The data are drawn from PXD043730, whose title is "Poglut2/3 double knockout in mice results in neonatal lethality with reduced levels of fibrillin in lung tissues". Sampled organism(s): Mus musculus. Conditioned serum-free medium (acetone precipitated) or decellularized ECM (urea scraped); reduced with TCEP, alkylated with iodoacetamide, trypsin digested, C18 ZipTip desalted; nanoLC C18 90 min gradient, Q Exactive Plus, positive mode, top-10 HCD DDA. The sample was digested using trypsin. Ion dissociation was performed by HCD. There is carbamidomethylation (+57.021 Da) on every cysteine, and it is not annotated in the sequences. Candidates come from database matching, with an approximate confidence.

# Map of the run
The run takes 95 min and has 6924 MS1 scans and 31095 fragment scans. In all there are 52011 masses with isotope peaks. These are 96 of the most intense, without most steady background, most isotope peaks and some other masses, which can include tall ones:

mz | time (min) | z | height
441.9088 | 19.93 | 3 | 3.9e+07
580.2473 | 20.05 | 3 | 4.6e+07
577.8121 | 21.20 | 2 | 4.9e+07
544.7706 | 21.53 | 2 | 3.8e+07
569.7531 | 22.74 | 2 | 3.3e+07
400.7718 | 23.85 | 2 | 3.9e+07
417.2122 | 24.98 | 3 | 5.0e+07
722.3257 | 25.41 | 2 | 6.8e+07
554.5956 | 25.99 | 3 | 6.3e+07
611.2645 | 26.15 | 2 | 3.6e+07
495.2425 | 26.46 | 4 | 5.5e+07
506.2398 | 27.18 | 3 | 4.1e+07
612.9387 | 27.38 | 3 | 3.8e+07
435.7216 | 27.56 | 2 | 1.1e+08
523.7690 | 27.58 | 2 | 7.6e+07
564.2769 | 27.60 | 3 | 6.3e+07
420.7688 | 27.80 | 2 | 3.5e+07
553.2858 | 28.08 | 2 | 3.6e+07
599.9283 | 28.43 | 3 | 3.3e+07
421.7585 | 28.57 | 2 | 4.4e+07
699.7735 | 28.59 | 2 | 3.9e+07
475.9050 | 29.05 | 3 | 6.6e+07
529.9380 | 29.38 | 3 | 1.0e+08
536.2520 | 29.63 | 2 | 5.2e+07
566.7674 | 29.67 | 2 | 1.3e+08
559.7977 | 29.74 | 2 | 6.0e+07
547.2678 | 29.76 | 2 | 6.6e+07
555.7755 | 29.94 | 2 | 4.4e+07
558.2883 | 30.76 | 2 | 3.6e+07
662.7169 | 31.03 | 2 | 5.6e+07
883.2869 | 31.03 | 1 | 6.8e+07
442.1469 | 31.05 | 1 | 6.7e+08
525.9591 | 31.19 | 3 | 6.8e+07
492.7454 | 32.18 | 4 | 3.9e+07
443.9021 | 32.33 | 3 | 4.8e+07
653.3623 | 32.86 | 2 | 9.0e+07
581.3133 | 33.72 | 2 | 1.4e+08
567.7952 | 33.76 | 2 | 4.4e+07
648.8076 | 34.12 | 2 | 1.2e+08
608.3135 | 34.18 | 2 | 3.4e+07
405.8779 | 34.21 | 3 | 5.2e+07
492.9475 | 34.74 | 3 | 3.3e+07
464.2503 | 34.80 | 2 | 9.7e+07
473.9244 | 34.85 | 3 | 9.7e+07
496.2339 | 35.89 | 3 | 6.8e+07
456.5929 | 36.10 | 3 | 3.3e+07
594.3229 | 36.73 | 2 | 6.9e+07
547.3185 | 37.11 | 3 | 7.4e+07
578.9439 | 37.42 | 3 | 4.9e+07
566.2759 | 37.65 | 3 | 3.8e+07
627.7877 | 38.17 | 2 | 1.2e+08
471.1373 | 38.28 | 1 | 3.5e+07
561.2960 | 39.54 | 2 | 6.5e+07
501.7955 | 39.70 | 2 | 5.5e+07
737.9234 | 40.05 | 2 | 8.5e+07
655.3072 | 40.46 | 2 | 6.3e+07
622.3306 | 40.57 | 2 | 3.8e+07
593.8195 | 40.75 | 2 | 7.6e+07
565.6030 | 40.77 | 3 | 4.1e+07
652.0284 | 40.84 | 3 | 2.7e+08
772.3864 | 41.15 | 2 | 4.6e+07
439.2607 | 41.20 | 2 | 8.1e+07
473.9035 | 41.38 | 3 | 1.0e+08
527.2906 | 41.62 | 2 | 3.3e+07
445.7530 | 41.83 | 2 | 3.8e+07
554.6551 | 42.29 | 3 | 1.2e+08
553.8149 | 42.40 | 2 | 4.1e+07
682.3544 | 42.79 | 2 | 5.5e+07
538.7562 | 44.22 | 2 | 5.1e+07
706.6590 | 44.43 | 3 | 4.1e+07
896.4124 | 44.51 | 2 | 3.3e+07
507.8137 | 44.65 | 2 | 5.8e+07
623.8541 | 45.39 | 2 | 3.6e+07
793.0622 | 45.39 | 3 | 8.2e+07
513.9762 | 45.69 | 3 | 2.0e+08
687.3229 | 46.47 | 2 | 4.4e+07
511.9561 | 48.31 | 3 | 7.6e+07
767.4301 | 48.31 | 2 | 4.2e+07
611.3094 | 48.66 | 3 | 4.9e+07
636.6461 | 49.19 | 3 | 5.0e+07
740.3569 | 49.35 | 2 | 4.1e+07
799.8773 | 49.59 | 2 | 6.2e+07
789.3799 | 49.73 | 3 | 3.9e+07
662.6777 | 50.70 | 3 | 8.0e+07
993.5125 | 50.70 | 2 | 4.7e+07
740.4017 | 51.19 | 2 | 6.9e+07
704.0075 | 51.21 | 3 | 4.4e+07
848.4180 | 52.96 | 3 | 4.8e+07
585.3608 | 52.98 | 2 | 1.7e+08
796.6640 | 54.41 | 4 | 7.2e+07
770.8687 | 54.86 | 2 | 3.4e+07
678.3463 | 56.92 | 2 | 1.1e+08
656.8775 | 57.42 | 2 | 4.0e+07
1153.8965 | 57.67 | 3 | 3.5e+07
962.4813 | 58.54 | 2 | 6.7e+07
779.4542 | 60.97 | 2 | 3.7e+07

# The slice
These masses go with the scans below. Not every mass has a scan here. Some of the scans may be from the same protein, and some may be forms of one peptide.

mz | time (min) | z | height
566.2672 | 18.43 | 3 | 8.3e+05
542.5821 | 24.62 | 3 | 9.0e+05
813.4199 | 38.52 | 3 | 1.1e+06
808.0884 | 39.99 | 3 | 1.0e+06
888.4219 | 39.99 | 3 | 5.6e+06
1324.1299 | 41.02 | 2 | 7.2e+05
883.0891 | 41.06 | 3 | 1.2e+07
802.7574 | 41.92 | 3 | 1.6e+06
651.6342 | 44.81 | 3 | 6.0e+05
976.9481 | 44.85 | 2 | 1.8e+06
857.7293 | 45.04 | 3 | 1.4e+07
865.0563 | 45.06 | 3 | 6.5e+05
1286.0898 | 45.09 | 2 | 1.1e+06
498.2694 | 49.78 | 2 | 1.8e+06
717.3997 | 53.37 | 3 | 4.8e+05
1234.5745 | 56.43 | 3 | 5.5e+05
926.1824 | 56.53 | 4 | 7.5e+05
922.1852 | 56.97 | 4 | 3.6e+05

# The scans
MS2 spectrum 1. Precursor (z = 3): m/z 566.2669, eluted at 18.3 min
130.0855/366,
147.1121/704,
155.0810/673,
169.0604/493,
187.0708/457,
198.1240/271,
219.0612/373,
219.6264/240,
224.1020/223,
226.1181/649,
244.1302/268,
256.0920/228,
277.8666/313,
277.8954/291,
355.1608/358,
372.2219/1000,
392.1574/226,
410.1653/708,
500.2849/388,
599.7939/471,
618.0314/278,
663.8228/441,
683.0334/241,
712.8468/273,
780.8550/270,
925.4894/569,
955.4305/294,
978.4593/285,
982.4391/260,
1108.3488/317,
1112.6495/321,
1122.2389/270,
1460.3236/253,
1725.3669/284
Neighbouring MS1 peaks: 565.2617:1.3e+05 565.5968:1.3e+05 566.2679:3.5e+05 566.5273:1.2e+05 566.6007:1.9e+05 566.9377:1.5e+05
Fragment ions: y1 +K at 147.1121 | y4 +PGA at 372.2219 | y6 +GA at 500.2849 | y10 at 925.4894 | y13++ +EGS at 599.7939 | y15++ +GA at 663.8228 | b2 +EG at 187.0708 | y1-NH3 at 130.0855 | b2-H2O at 169.0604 | b3-H2O at 256.0920 | b5-H2O at 410.1653 | int. PG at 155.0810 | int. PGA at 226.1181 | int. PGAE at 355.1608
Top hit: EGSPGAEGSPGRDGAPGAK
Chance of being right: 90%

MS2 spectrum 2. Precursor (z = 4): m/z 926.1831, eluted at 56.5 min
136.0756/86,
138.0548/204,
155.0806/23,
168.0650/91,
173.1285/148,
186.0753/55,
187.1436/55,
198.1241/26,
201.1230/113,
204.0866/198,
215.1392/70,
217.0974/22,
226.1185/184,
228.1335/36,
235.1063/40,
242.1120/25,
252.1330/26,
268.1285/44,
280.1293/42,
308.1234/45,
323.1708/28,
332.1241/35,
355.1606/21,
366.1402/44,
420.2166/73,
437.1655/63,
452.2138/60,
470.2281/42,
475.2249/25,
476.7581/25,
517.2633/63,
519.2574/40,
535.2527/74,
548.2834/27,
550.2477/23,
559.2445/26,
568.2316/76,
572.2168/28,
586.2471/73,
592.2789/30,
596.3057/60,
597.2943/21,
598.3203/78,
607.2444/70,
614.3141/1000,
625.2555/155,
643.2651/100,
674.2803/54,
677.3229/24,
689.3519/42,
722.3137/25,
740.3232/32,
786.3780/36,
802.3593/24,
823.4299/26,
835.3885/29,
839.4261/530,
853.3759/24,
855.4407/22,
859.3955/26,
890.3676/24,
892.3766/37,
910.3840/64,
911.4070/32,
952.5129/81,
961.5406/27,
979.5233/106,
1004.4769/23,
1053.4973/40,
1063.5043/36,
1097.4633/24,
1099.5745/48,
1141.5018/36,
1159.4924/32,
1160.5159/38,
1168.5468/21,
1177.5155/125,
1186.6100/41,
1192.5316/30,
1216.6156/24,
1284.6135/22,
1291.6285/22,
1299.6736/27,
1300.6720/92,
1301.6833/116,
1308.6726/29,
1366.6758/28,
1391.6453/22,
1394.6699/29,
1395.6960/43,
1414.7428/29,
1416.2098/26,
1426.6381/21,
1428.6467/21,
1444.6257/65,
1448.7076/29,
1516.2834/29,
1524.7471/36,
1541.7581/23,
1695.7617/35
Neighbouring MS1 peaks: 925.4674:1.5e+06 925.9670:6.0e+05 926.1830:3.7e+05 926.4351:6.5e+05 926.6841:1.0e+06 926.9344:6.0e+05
Fragment ions: y4 at 517.2633 | y5 +P at 614.3141 | y7 +PQ at 839.4261 | y7++ at 420.2166 | y8 +L at 952.5129 | y8++ at 476.7581 | y9 +F at 1099.5745 | y10 +S at 1186.6100 | y12 +DF at 1448.7076 | y25++ at 1291.6285 | b7 at 586.2471 | b8 +G at 643.2651 | b9 +P at 740.3232 | b10 +P(+15.99) at 853.3759 | b11 +G at 910.3840 | b14 +PP(+15.99)G at 1177.5155 | b17 +P(+15.99)PG at 1444.6257 | b20 +PPG at 1695.7617 | y5-H2O at 596.3057 | y5-NH3 at 597.2943 | b7-H2O at 568.2316 | b8-H2O at 625.2555 | b9-H2O at 722.3137 | b11-H2O at 892.3766 | b14-H2O at 1159.4924 | b17-H2O at 1426.6381 | int. GP at 155.0806 | int. PQ-CO at 198.1241 | int. FS-H2O at 217.0974 | int. PQ at 226.1185 | int. FS at 235.1063 | int. P(+15.99)Q at 242.1120 | int. PGP at 252.1330 | int. GPP(+15.99) at 268.1285 | int. PQP at 323.1708 | int. P(+15.99)PGPPG at 519.2574 | int. PP(+15.99)GPP(+15.99)G at 535.2527 | Y immonium at 136.0756
Top hit: TGDSGPAGPP(+15.99)GPP(+15.99)GP(+15.99)PGPPGPPSGGYDFSFLPQPP(+15.99)QEK
Chance of being right: 15%
Runners-up: TGDSGPAGPP(+15.99)GP(+15.99)PGPP(+15.99)GPPGPPSGGYDFSFLPQPP(+15.99)QEK, probability 15%; TGDSGPAGPP(+15.99)GP(+15.99)PGPPGPP(+15.99)GPPSGGYDFSFLPQPP(+15.99)QEK, probability 5%; something unlisted, probability 65%

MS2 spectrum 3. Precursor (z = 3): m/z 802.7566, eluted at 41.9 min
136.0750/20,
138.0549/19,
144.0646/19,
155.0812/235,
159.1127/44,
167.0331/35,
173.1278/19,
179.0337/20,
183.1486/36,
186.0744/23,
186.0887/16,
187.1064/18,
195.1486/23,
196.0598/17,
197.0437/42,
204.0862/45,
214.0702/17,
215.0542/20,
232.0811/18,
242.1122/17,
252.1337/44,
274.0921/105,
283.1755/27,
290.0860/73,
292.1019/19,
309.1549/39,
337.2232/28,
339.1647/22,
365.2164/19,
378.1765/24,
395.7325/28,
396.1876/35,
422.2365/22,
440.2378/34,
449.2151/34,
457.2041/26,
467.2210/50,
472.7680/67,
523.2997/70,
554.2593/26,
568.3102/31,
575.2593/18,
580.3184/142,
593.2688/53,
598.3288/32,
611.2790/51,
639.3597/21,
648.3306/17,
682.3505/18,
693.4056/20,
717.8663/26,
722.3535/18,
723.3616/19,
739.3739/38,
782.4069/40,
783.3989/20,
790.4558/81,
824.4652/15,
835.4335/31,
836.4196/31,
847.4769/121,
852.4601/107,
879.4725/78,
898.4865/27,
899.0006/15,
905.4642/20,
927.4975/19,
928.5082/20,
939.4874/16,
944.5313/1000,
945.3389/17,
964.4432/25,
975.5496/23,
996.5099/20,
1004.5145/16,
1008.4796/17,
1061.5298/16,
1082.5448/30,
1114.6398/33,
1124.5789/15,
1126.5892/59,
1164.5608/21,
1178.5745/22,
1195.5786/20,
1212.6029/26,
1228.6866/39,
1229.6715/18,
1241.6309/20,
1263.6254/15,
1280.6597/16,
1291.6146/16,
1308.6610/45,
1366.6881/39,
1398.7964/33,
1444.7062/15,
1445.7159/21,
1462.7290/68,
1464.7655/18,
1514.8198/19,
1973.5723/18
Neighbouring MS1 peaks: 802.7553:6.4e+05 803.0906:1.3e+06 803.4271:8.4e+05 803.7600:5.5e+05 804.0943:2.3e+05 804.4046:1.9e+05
Fragment ions: y5 at 523.2997 | y6 +G at 580.3184 | y7 +I at 693.4056 | y8 +P at 790.4558 | y8++ at 395.7325 | y9 +G at 847.4769 | y10 +P at 944.5313 | y10++ at 472.7680 | y12 +GL at 1114.6398 | y13 +N at 1228.6866 | y15 +GL at 1398.7964 | y19++ at 898.4865 | y25++ at 1126.5892 | b2 +GP at 155.0812 | b3 +P at 252.1337 | b4 +G at 309.1549 | b5 +S at 396.1876 | b6 +A at 467.2210 | b8 +GS at 611.2790 | b12 at 1008.4796 | b14 +GL at 1178.5745 | b17 +NGL at 1462.7290 | y10-NH3 at 927.4975 | b5-H2O at 378.1765 | b6-H2O at 449.2151 | b8-H2O at 593.2688 | b17-H2O at 1444.7062 | b17-NH3 at 1445.7159 | b17-NH3++ at 723.3616 | b21-NH3++ at 905.4642 | int. PGS at 242.1122 | int. PGK at 283.1755 | int. PPGS at 339.1647 | int. LPGP at 365.2164 | int. PGPIG at 422.2365 | int. PGSAGS at 457.2041 | int. PGKDGL at 568.3102 | y10-NH3 M+1 at 928.5082
Top hit: GPPGSAGSPGKDGLNGLPGPIGPPGPR
Chance of being right: 99%

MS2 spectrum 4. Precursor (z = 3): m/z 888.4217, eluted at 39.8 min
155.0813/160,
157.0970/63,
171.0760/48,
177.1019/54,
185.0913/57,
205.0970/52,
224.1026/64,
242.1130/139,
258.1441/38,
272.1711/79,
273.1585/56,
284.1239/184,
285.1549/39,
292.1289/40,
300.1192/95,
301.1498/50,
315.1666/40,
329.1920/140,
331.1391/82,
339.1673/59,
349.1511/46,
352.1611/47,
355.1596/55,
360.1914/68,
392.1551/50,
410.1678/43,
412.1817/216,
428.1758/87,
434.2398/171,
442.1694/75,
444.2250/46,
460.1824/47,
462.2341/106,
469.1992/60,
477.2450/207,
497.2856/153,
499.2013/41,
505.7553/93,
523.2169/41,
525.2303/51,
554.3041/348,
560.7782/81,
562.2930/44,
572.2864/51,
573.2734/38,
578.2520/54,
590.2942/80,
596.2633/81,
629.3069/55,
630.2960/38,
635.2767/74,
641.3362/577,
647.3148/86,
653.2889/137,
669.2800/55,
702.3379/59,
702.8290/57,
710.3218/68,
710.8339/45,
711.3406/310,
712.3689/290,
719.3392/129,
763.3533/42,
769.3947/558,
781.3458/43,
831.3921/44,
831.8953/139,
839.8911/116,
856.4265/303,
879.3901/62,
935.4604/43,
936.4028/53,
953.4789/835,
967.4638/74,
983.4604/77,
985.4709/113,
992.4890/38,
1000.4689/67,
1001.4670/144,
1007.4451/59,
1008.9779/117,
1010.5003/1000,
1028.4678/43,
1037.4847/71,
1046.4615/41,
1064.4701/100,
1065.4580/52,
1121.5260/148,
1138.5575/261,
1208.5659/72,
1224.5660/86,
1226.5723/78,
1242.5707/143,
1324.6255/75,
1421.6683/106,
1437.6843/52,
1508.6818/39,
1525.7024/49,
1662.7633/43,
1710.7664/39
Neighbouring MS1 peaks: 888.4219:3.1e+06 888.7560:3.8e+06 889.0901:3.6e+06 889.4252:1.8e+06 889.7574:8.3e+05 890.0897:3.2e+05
Fragment ions: y2 +PR at 272.1711 | y3 +G at 329.1920 | y5 +PA at 497.2856 | y6 +G at 554.3041 | y7 +S at 641.3362 | y8 +A at 712.3689 | y9 +G at 769.3947 | y10 +S at 856.4265 | y11 +P at 953.4789 | y11++ at 477.2450 | y12 +G at 1010.5003 | y12++ at 505.7553 | y13 +Q at 1138.5575 | y15 +GE at 1324.6255 | y16 +P at 1421.6683 | y16++ at 711.3406 | y19 +PGS at 1662.7633 | y19++ at 831.8953 | y23++ at 1008.9779 | y24++ +G at 1037.4847 | b2 +GF at 205.0970 | b3 +S at 292.1289 | b4 +G at 349.1511 | b5 +L at 462.2341 | b6 +Q at 590.2942 | b7 +G at 647.3148 | b11 at 1001.4670 | b14 +PGS at 1242.5707 | b17 +PGE at 1525.7024 | b19 +QG at 1710.7664 | y11-H2O at 935.4604 | y12-H2O at 992.4890 | y13-NH3 at 1121.5260 | y13-H2O++ at 560.7782 | y16-H2O++ at 702.3379 | y16-NH3++ at 702.8290 | y23-NH3++ at 1000.4689 | y24-H2O++ at 1028.4678 | b4-H2O at 331.1391 | b5-H2O at 444.2250 | b6-H2O at 572.2864 | b6-NH3 at 573.2734 | b7-H2O at 629.3069 | b7-NH3 at 630.2960 | b11-H2O at 983.4604 | b14-H2O at 1224.5660 | a2 at 177.1019 | a5 at 434.2398 | int. GP at 155.0813 | int. SP-CO at 157.0970 | int. P(+15.99)G at 171.0760 | int. SP at 185.0913 | int. GSP-H2O at 224.1026 | int. GSP at 242.1130 | int. SGL at 258.1441 | int. PGE at 284.1239 | int. PGSP at 339.1673 | int. PP(+15.99)GS at 355.1596 | int. PGEQ at 412.1817 | int. PGSPGE at 525.2303
Top hit: GFSGLQGPP(+15.99)GSPGSPGEQGPSGASGPAGPR
Chance of being right: 55%
Runners-up: GFSGLQGPPGSP(+15.99)GSPGEQGPSGASGPAGPR, probability 10%; something unlisted, probability 35%

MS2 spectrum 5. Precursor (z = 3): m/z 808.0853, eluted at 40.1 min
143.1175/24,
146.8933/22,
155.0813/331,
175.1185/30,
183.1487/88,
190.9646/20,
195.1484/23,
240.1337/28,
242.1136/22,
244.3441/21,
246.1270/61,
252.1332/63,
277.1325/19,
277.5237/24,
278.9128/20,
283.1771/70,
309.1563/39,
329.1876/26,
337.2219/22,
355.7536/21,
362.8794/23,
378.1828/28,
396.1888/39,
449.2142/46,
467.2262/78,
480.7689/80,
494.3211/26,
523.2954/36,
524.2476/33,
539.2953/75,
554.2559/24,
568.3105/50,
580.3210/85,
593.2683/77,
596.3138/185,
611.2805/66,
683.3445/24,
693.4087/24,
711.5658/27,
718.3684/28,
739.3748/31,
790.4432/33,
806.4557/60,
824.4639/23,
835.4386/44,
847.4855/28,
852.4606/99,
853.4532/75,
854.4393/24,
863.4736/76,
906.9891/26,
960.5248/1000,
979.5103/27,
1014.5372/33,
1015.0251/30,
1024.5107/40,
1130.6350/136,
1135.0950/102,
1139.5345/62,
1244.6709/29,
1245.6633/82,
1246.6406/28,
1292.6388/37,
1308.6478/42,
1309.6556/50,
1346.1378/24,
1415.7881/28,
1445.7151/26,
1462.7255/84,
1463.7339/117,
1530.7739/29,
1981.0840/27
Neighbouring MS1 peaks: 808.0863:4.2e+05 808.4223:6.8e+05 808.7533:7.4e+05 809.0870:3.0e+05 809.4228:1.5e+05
Against scan 3, this peptide measures about 15.99 Da heavier. Recurring here: that scan's b2, b3, b4, b5, b6, b8 and b17. Moved by the same mass: that scan's y5 to 539.2953, y6 to 596.3138, y8 to 806.4557, y9 to 863.4736, y10 to 960.5248.
Fragment ions: y1 +R at 175.1185 | y3 +GP at 329.1876 | y5 +PP(+15.99) at 539.2953 | y6 +G at 596.3138 | y8 +PI at 806.4557 | y9 +G at 863.4736 | y10 +P at 960.5248 | y10++ at 480.7689 | y12 +GL at 1130.6350 | y13 +N at 1244.6709 | b2 +GP at 155.0813 | b3 +P at 252.1332 | b4 +G at 309.1563 | b5 +S at 396.1888 | b6 +A at 467.2262 | b7 +G at 524.2476 | b8 +S at 611.2805 | b15 at 1292.6388 | b17 +GL at 1462.7255 | b5-H2O at 378.1828 | b6-H2O at 449.2142 | b8-H2O at 593.2683 | b17-NH3 at 1445.7151 | int. PGS at 242.1136 | int. PGK at 283.1771 | int. PGKDGL at 568.3105 | b17 M+1 at 1463.7339
Top hit: GPPGSAGSPGKDGLNGLPGPIGPP(+15.99)GPR
Chance of being right: 65%
Runners-up: something unlisted, probability 35%

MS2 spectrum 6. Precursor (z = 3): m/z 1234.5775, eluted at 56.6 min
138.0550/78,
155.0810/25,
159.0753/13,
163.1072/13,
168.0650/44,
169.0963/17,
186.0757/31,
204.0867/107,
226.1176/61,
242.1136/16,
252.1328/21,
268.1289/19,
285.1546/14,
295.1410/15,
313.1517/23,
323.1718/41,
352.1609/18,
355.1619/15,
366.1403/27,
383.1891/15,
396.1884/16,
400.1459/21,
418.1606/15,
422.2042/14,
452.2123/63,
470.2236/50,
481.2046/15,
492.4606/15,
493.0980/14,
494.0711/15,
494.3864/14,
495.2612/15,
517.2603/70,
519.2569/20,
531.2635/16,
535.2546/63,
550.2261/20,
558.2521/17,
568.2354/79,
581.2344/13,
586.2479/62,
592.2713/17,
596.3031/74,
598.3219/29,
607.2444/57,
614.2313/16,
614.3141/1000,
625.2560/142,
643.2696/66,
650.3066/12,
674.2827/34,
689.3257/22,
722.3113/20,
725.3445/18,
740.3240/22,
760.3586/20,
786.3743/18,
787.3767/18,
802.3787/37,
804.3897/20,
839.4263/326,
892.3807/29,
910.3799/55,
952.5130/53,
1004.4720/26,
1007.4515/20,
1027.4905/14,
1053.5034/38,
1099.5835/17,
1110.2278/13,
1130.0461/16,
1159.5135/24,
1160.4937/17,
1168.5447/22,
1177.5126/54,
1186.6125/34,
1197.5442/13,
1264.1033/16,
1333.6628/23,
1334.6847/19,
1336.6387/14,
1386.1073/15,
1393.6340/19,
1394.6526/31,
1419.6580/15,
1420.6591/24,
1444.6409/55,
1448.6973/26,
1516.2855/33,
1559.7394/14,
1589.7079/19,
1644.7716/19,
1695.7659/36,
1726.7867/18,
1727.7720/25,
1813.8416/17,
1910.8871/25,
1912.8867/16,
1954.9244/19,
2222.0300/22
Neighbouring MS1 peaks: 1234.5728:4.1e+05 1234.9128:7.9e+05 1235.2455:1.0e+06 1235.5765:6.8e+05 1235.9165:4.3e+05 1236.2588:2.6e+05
Fragment ions: y4 at 517.2603 | y5 +P at 614.3141 | y7 +PQ at 839.4263 | y8 +L at 952.5130 | y9 +F at 1099.5835 | y10 +S at 1186.6125 | y11 +F at 1333.6628 | y12 +D at 1448.6973 | b2 +TG at 159.0753 | b5 +DSG at 418.1606 | b7 +PA at 586.2479 | b8 +G at 643.2696 | b9 +P at 740.3240 | b11 +P(+15.99)G at 910.3799 | b12 +P at 1007.4515 | b14 +P(+15.99)G at 1177.5126 | b17 +PP(+15.99)G at 1444.6409 | b20 +PPG at 1695.7659 | y5-H2O at 596.3031 | y6-NH3 at 725.3445 | b5-H2O at 400.1459 | b7-H2O at 568.2354 | b8-H2O at 625.2560 | b9-H2O at 722.3113 | b11-H2O at 892.3807 | b14-H2O at 1159.5135 | a7 at 558.2521 | int. GP at 155.0810 | int. PA at 169.0963 | int. PQ at 226.1176 | int. P(+15.99)Q at 242.1136 | int. GPP at 252.1328 | int. GPP(+15.99) at 268.1289 | int. SGPA at 313.1517 | int. PQP at 323.1718 | int. PPSGG at 396.1884 | int. P(+15.99)GPPG at 422.2042 | int. FSFL at 495.2612 | int. PP(+15.99)GPPG at 519.2569 | int. PP(+15.99)GPP(+15.99)G at 535.2546
Top hit: TGDSGPAGPP(+15.99)GPP(+15.99)GPP(+15.99)GPPGPPSGGYDFSFLPQPP(+15.99)QEK
Chance of being right: 35%
Runners-up: something unlisted, probability 65%

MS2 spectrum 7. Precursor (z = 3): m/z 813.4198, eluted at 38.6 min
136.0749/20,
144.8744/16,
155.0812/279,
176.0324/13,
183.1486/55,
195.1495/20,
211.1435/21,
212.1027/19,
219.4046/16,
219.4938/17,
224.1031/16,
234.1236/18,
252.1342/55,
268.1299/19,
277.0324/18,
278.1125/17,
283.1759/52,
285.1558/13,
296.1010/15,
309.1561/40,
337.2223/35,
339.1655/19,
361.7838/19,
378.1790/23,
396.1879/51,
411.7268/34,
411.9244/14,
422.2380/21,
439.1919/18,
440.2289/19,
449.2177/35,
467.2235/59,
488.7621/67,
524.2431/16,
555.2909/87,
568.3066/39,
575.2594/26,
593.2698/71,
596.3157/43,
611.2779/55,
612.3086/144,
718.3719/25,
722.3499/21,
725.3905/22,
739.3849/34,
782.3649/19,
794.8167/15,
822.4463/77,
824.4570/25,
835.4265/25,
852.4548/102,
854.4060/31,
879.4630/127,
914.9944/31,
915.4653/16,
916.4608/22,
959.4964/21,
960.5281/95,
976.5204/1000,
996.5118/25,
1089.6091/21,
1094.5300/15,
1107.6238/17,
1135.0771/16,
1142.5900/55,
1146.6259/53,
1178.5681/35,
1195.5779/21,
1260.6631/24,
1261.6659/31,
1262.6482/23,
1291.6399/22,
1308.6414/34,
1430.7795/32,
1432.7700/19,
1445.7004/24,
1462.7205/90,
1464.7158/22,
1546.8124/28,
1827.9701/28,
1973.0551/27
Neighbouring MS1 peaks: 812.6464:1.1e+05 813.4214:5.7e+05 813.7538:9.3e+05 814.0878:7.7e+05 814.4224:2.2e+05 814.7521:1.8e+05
Fragment ions: y5 at 555.2909 | y6 +G at 612.3086 | y7 +I at 725.3905 | y8 +P at 822.4463 | y8++ at 411.7268 | y9 +G at 879.4630 | y10 +P at 976.5204 | y10++ at 488.7621 | y11 +L at 1089.6091 | y12 +G at 1146.6259 | y13 +N at 1260.6631 | y15 +GL at 1430.7795 | y19 at 1827.9701 | y25++ at 1142.5900 | b2 +GP at 155.0812 | b3 +P at 252.1342 | b4 +G at 309.1561 | b5 +S at 396.1879 | b6 +A at 467.2235 | b7 +G at 524.2431 | b8 +S at 611.2779 | b14 at 1178.5681 | b17 +NGL at 1462.7205 | y2-NH3++ at 136.0749 | y10-NH3 at 959.4964 | b3-H2O at 234.1236 | b5-H2O at 378.1790 | b6-H2O at 449.2177 | b8-H2O at 593.2698 | b17-NH3 at 1445.7004 | int. LP-CO at 183.1486 | int. LP at 211.1435 | int. GPP(+15.99) at 268.1299 | int. PGK at 283.1759 | int. GLN at 285.1558 | int. PPGS at 339.1655 | int. PGPIG at 422.2380 | int. PGKDGL at 568.3066 | y13 M+1 at 1261.6659
Top hit: GPPGSAGSPGKDGLNGLPGPIGPP(+15.99)GP(+15.99)R
Chance of being right: 35%
Runners-up: GPPGSAGSPGKDGLNGLPGPIGP(+15.99)P(+15.99)GPR, probability 35%; something unlisted, probability 30%

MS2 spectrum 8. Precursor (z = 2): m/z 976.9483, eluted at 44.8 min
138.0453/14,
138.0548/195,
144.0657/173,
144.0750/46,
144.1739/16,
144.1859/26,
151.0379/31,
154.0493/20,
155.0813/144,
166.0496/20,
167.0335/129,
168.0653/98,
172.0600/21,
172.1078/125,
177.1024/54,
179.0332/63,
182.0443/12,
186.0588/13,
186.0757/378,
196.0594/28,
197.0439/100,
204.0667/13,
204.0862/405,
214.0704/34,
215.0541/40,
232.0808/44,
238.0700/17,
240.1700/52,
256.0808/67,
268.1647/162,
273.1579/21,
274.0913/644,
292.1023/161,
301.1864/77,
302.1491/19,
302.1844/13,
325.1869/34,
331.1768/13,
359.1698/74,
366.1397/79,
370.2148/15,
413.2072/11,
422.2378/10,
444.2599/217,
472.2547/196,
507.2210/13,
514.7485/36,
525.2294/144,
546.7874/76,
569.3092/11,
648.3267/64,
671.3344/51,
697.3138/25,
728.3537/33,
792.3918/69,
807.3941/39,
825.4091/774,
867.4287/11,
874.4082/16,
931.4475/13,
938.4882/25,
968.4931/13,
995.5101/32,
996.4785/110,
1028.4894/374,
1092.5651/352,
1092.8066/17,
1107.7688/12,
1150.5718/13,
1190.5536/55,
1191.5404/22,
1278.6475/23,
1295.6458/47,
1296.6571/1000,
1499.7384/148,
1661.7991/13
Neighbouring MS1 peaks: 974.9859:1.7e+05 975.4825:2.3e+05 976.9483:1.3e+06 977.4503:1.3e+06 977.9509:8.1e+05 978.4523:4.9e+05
Fragment ions: y3 +PGK at 301.1864 | y7 at 671.3344 | y8 +G at 728.3537 | y9 +P at 825.4091 | y9++ at 413.2072 | y10 +L at 938.4882 | y11 +G at 995.5101 | y12 +P at 1092.5651 | y12++ at 546.7874 | b3 +GFP at 302.1491 | b4 +G at 359.1698 | b5 +L at 472.2547 | b6 +P at 569.3092 | b10 at 867.4287 | b11 +E at 996.4785 | y9-H2O at 807.3941 | a2 at 177.1024 | a4 at 331.1768 | a5 at 444.2599 | HexNAc fragment at 138.0548 | HexNAc fragment at 144.0657 | HexNAc-2H2O at 168.0653 | HexNAc-H2O at 186.0757 | HexNAc at 204.0862 | NeuAc-H2O at 274.0913 | NeuAc at 292.1023 | HexHexNAc at 366.1397 | Y0 at 1296.6571 | Y1 at 1499.7384 | int. PG at 155.0813 | int. PGL at 268.1647 | int. GLPG at 325.1869 | int. PGLPG at 422.2378 | int. PGPSGE at 525.2294
Top hit: GFPGLPGPS(+656.23)GEPGK
Chance of being right: 90%

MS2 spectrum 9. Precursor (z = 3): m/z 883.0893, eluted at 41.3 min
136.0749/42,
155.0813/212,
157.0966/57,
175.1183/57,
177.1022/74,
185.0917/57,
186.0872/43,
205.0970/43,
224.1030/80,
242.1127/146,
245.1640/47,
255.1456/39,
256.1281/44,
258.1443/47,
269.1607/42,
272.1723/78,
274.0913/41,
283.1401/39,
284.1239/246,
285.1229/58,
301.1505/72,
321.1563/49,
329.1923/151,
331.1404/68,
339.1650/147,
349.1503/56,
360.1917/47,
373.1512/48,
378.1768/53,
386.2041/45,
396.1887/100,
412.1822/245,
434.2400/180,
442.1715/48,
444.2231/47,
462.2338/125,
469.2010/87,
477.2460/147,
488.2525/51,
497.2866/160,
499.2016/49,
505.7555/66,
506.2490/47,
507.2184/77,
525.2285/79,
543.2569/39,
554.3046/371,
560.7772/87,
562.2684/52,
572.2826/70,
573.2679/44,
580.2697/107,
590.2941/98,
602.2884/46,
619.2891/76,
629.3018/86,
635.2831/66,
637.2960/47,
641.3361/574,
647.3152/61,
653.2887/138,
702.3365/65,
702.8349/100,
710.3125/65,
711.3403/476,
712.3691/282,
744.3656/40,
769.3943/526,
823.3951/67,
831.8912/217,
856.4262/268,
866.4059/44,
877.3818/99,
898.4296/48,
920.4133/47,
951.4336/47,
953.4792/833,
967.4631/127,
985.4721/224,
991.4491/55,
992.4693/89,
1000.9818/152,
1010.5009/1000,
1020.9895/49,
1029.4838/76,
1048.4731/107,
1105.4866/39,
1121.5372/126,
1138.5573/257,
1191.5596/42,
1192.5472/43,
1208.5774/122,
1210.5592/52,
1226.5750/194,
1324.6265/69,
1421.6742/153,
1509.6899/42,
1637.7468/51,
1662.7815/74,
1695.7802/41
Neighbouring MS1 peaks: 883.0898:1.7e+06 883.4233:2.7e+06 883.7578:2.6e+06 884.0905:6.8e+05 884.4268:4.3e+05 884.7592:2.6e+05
Fragment ions: y1 +R at 175.1183 | y2 +P at 272.1723 | y3 +G at 329.1923 | y5 +PA at 497.2866 | y6 +G at 554.3046 | y7 +S at 641.3361 | y8 +A at 712.3691 | y9 +G at 769.3943 | y10 +S at 856.4262 | y11 +P at 953.4792 | y11++ at 477.2460 | y12 +G at 1010.5009 | y12++ at 505.7555 | y13 +Q at 1138.5573 | y15 +GE at 1324.6265 | y16 +P at 1421.6742 | y16++ at 711.3403 | y19 +PGS at 1662.7815 | y19++ at 831.8912 | y23++ at 1000.9818 | y24++ +G at 1029.4838 | b2 +GF at 205.0970 | b4 +SG at 349.1503 | b5 +L at 462.2338 | b6 +Q at 590.2941 | b7 +G at 647.3152 | b8 +P at 744.3656 | b11 +PGS at 985.4721 | b14 +PGS at 1226.5750 | b17 +PGE at 1509.6899 | b18 +Q at 1637.7468 | y2-NH3 at 255.1456 | y13-H2O++ at 560.7772 | y16-H2O++ at 702.3365 | y16-NH3++ at 702.8349 | y20-H2O++ at 866.4059 | y23-NH3++ at 992.4693 | b4-H2O at 331.1404 | b5-H2O at 444.2231 | b6-H2O at 572.2826 | b6-NH3 at 573.2679 | b7-H2O at 629.3018 | b11-H2O at 967.4631 | b13-H2O at 1121.5372 | b14-H2O at 1208.5774 | a2 at 177.1022 | a4 at 321.1563 | a5 at 434.2400 | int. GP at 155.0813 | int. SP-CO at 157.0966 | int. SP at 185.0917 | int. QG at 186.0872 | int. PGS-H2O at 224.1030 | int. PGS at 242.1127 | int. SGL at 258.1443 | int. QGP at 283.1401 | int. PGE at 284.1239 | int. PPGS at 339.1650 | int. SGLQ at 386.2041 | int. PGSPG at 396.1887 | int. PGEQ at 412.1822 | int. PGEQG at 469.2010 | int. PGSPGE at 525.2285
Top hit: GFSGLQGPPGSPGSPGEQGPSGASGPAGPR
Chance of being right: 99%

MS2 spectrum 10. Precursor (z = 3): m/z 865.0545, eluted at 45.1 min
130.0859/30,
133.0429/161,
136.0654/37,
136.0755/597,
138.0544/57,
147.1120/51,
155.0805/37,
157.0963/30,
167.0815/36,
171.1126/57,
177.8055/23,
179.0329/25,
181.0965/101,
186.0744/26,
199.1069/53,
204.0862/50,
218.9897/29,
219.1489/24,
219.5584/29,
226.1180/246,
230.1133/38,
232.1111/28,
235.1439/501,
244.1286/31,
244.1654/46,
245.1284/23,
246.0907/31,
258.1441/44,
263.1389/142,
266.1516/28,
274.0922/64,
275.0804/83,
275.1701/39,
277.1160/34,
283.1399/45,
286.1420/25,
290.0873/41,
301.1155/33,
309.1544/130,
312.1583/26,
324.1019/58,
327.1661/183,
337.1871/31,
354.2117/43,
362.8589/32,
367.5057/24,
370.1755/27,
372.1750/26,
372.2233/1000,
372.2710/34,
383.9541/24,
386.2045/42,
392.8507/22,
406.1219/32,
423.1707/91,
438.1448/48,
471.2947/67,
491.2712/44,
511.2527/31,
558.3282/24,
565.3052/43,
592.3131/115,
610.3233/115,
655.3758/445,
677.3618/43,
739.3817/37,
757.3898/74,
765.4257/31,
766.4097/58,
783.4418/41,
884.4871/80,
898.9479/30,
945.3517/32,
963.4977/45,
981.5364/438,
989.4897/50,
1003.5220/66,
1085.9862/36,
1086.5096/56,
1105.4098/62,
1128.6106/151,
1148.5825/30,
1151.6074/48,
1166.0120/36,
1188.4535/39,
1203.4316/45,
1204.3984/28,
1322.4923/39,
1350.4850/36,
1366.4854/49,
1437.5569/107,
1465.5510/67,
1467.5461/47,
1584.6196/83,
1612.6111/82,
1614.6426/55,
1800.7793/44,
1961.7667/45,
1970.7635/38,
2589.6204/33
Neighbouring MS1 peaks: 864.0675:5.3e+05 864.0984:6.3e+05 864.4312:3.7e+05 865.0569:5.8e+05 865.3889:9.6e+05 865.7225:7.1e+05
Fragment ions: y1 +K at 147.1120 | y2 +Q at 275.1701 | y3 +P at 372.2233 | y4 +V at 471.2947 | y5 +S at 558.3282 | y6 +P at 655.3758 | y7 +Q at 783.4418 | y8 +T at 884.4871 | y9 +P at 981.5364 | y9++ at 491.2712 | y10 +F at 1128.6106 | y19++ at 1085.9862 | y20++ +C at 1166.0120 | b2 +VY at 263.1389 | b3 +C at 423.1707 | b9 at 1105.4098 | b11 +TC at 1366.4854 | b12 +V at 1465.5510 | b13 +F at 1612.6111 | y1-NH3 at 130.0859 | y2-NH3 at 258.1441 | y3-H2O at 354.2117 | y7-H2O at 765.4257 | y7-NH3 at 766.4097 | b2-H2O at 245.1284 | b10-H2O at 1188.4535 | a2 at 235.1439 | a12 at 1437.5569 | a13 at 1584.6196 | int. PT-CO at 171.1126 | int. PT-H2O at 181.0965 | int. PT at 199.1069 | int. QP at 226.1180 | int. QT at 230.1133 | int. NM at 246.0907 | int. CN at 275.0804 | int. PTQ-H2O at 309.1544 | int. YC at 324.1019 | int. PTQ at 327.1661 | int. CNM at 406.1219 | int. YCN at 438.1448 | int. PTQPS at 511.2527 | int. PTQPSV at 610.3233 | C(cam) immonium at 133.0429 | Y immonium at 136.0755
Top hit: VYCNMETGQTCVFPTQPSVPQK + a sodium ion in place of a proton (+21.982 Da) (site open)
Chance of being right: 90%

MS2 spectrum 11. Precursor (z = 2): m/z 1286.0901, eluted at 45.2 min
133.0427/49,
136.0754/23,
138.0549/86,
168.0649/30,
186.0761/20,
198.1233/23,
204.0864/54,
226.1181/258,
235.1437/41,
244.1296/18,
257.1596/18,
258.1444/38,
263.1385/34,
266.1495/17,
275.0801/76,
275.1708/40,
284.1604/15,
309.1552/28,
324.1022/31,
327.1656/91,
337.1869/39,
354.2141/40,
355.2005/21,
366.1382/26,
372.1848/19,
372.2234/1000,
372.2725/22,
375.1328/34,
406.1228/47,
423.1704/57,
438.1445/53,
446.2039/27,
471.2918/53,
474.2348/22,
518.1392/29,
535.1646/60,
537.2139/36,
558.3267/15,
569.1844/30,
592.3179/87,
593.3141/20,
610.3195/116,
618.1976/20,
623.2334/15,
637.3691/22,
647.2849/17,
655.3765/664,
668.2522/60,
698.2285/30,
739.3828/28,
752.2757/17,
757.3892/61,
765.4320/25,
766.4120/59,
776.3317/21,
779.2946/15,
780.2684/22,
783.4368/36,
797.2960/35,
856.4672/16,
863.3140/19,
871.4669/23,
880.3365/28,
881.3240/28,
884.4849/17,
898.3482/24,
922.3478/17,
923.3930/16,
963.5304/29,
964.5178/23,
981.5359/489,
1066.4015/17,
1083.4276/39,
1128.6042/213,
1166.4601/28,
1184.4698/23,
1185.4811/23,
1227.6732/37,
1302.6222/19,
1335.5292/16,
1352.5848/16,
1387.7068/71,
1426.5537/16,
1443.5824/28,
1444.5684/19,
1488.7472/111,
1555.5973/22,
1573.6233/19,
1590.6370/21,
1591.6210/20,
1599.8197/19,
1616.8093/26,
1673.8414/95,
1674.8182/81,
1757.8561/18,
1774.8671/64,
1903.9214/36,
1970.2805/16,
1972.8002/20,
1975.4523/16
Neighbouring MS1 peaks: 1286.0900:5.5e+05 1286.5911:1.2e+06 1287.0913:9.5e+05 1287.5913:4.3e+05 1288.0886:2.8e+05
Compared with scan 10, this peptide measures about 21.98 Da lighter. The peaks in common include scan 10's y3, y4, y5, y6, y7, y8, y9 and y10. Moved by the same mass: scan 10's b9 to 1083.4276, b12 to 1443.5824, b13 to 1590.6370.
Fragment ions: y2 +QK at 275.1708 | y3 +P at 372.2234 | y4 +V at 471.2918 | y5 +S at 558.3267 | y6 +P at 655.3765 | y7 +Q at 783.4368 | y8 +T at 884.4849 | y9 +P at 981.5359 | y10 +F at 1128.6042 | y11 +V at 1227.6732 | y12 +C at 1387.7068 | y13 +T at 1488.7472 | y14 +Q at 1616.8093 | y15 +G at 1673.8414 | y16 +T at 1774.8671 | y17 +E at 1903.9214 | b2 +VY at 263.1385 | b3 +C at 423.1704 | b4 +N at 537.2139 | b5 +M at 668.2522 | b6 +E at 797.2960 | b7 +T at 898.3482 | b9 +GQ at 1083.4276 | b10 +T at 1184.4698 | b12 +CV at 1443.5824 | b13 +F at 1590.6370 | y2-H2O at 257.1596 | y2-NH3 at 258.1444 | y3-H2O at 354.2141 | y3-NH3 at 355.2005 | y6-H2O at 637.3691 | y7-H2O at 765.4320 | y7-NH3 at 766.4120 | y9-H2O at 963.5304 | y9-NH3 at 964.5178 | y16-NH3 at 1757.8561 | b6-NH3 at 780.2684 | b7-H2O at 880.3365 | b7-NH3 at 881.3240 | b9-NH3 at 1066.4015 | b10-H2O at 1166.4601 | b12-NH3 at 1426.5537 | b13-NH3 at 1573.6233 | a2 at 235.1437 | int. QP-CO at 198.1233 | int. QP at 226.1181 | int. PSV-H2O at 266.1495 | int. CN at 275.0801 | int. PSV at 284.1604 | int. PTQ-H2O at 309.1552 | int. YC at 324.1022 | int. PTQ at 327.1656 | int. NME at 375.1328 | int. CNM at 406.1228 | int. YCN at 438.1445 | int. FPTQ at 474.2348 | int. CNME at 535.1646 | int. YCNM at 569.1844 | int. PTQPSV at 610.3195 | C(cam) immonium at 133.0427 | Y immonium at 136.0754 | b10 M+1 at 1185.4811
Top hit: VYCNMETGQTCVFPTQPSVPQK
Chance of being right: 99%

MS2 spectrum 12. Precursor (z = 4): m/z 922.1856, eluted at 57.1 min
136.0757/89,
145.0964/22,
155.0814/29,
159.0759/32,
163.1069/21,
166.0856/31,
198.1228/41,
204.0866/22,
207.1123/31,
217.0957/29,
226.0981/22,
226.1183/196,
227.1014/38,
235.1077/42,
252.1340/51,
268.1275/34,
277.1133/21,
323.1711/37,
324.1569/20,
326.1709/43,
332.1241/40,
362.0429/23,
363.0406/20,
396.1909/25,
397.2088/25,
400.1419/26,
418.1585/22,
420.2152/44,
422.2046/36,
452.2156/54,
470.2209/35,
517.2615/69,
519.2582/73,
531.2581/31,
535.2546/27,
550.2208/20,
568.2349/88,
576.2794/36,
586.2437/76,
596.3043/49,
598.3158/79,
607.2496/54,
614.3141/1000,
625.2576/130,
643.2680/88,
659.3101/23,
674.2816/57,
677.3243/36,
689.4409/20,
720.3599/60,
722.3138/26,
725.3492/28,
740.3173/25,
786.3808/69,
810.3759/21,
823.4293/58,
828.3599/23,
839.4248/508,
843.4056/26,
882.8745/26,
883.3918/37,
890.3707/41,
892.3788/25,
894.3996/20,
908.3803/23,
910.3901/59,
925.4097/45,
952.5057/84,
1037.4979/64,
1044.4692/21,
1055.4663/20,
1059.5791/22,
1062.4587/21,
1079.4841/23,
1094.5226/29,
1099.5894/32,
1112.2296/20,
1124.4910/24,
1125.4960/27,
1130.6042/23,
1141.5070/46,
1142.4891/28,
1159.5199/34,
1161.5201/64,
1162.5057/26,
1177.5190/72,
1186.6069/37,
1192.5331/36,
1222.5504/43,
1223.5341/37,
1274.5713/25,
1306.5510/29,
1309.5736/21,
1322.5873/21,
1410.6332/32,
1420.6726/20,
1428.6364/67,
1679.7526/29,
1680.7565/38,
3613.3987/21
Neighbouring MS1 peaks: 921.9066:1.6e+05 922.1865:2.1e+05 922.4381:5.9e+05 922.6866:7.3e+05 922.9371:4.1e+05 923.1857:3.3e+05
Fragment ions: y4 at 517.2615 | y5 +P at 614.3141 | y7 +PQ at 839.4248 | y7++ at 420.2152 | y8 +L at 952.5057 | y9 +F at 1099.5894 | y10 +S at 1186.6069 | b2 +TG at 159.0759 | b5 +DSG at 418.1585 | b7 +PA at 586.2437 | b8 +G at 643.2680 | b9 +P at 740.3173 | b11 +P(+15.99)G at 910.3901 | b14 +PP(+15.99)G at 1177.5190 | b15 +P at 1274.5713 | b17 +PG at 1428.6364 | b20 +PPG at 1679.7526 | y5-H2O at 596.3043 | y6-NH3 at 725.3492 | b5-H2O at 400.1419 | b7-H2O at 568.2349 | b8-H2O at 625.2576 | b9-H2O at 722.3138 | b11-H2O at 892.3788 | b17-H2O at 1410.6332 | int. GP at 155.0814 | int. PQ-CO at 198.1228 | int. FS-CO at 207.1123 | int. FS-H2O at 217.0957 | int. PQ at 226.1183 | int. FS at 235.1077 | int. GPP at 252.1340 | int. GPP(+15.99) at 268.1275 | int. PQP at 323.1711 | int. P(+15.99)GPPG at 422.2046 | int. PP(+15.99)GPPG at 519.2582 | int. PP(+15.99)GPP(+15.99)G at 535.2546 | Y immonium at 136.0757 | b20 M+1 at 1680.7565
Top hit: TGDSGPAGPP(+15.99)GPP(+15.99)GPPGPPGPPSGGYDFSFLPQPP(+15.99)QEK
Chance of being right: 30%
Runners-up: TGDSGPAGPP(+15.99)GPPGPP(+15.99)GPPGPPSGGYDFSFLPQPP(+15.99)QEK, probability 10%; something unlisted, probability 60%

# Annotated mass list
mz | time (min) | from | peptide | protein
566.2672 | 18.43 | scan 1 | EGSPGAEGSPGRDGAPGAK | Col1a1
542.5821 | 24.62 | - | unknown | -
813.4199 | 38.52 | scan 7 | GPPGSAGSPGKDGLNGLPGPIGPP(+15.99)GP(+15.99)R (only a guess) | Col1a1, if the peptide is right
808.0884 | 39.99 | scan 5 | GPPGSAGSPGKDGLNGLPGPIGPP(+15.99)GPR (uncertain) | Col1a1, if the peptide is right
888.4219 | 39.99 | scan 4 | GFSGLQGPP(+15.99)GSPGSPGEQGPSGASGPAGPR (uncertain) | Col1a1, if the peptide is right
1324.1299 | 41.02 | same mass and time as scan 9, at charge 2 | GFSGLQGPPGSPGSPGEQGPSGASGPAGPR | Col1a1
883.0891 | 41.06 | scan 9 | GFSGLQGPPGSPGSPGEQGPSGASGPAGPR | Col1a1
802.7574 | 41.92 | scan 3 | GPPGSAGSPGKDGLNGLPGPIGPPGPR | Col1a1
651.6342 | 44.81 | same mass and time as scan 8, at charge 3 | GFPGLPGPS(+656.23)GEPGK | Col1a1 (or a close relative)
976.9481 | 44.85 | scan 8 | GFPGLPGPS(+656.23)GEPGK | Col1a1 (or a close relative)
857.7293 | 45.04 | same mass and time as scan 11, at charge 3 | VYCNMETGQTCVFPTQPSVPQK | Col1a1
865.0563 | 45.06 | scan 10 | VYCNMETGQTCVFPTQPSVPQK plus a sodium ion in place of a proton (+21.982 Da), site not determined | Col1a1
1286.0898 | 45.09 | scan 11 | VYCNMETGQTCVFPTQPSVPQK | Col1a1
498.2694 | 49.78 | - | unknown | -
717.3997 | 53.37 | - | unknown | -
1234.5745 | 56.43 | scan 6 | TGDSGPAGPP(+15.99)GPP(+15.99)GPP(+15.99)GPPGPPSGGYDFSFLPQPP(+15.99)QEK (only a guess) | Col1a1, if the peptide is right
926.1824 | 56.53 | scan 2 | TGDSGPAGPP(+15.99)GPP(+15.99)GP(+15.99)PGPPGPPSGGYDFSFLPQPP(+15.99)QEK (only a guess) | Col1a1, if the peptide is right
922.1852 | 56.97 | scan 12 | TGDSGPAGPP(+15.99)GPP(+15.99)GPPGPPGPPSGGYDFSFLPQPP(+15.99)QEK (only a guess) | Col1a1, if the peptide is right

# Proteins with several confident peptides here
- Scans 1, 3, 8, 9, 10 and 11: 5 peptides of Collagen alpha-1(I) chain (Col1a1, P11087). These scans cover residues 960-973, 1004-1022, 1101-1157 and 1278-1299 of its 1453 residues. 1 of the peptides could also come from a close relative. Scans 2, 4, 5, 6, 7 and 12 may belong here too.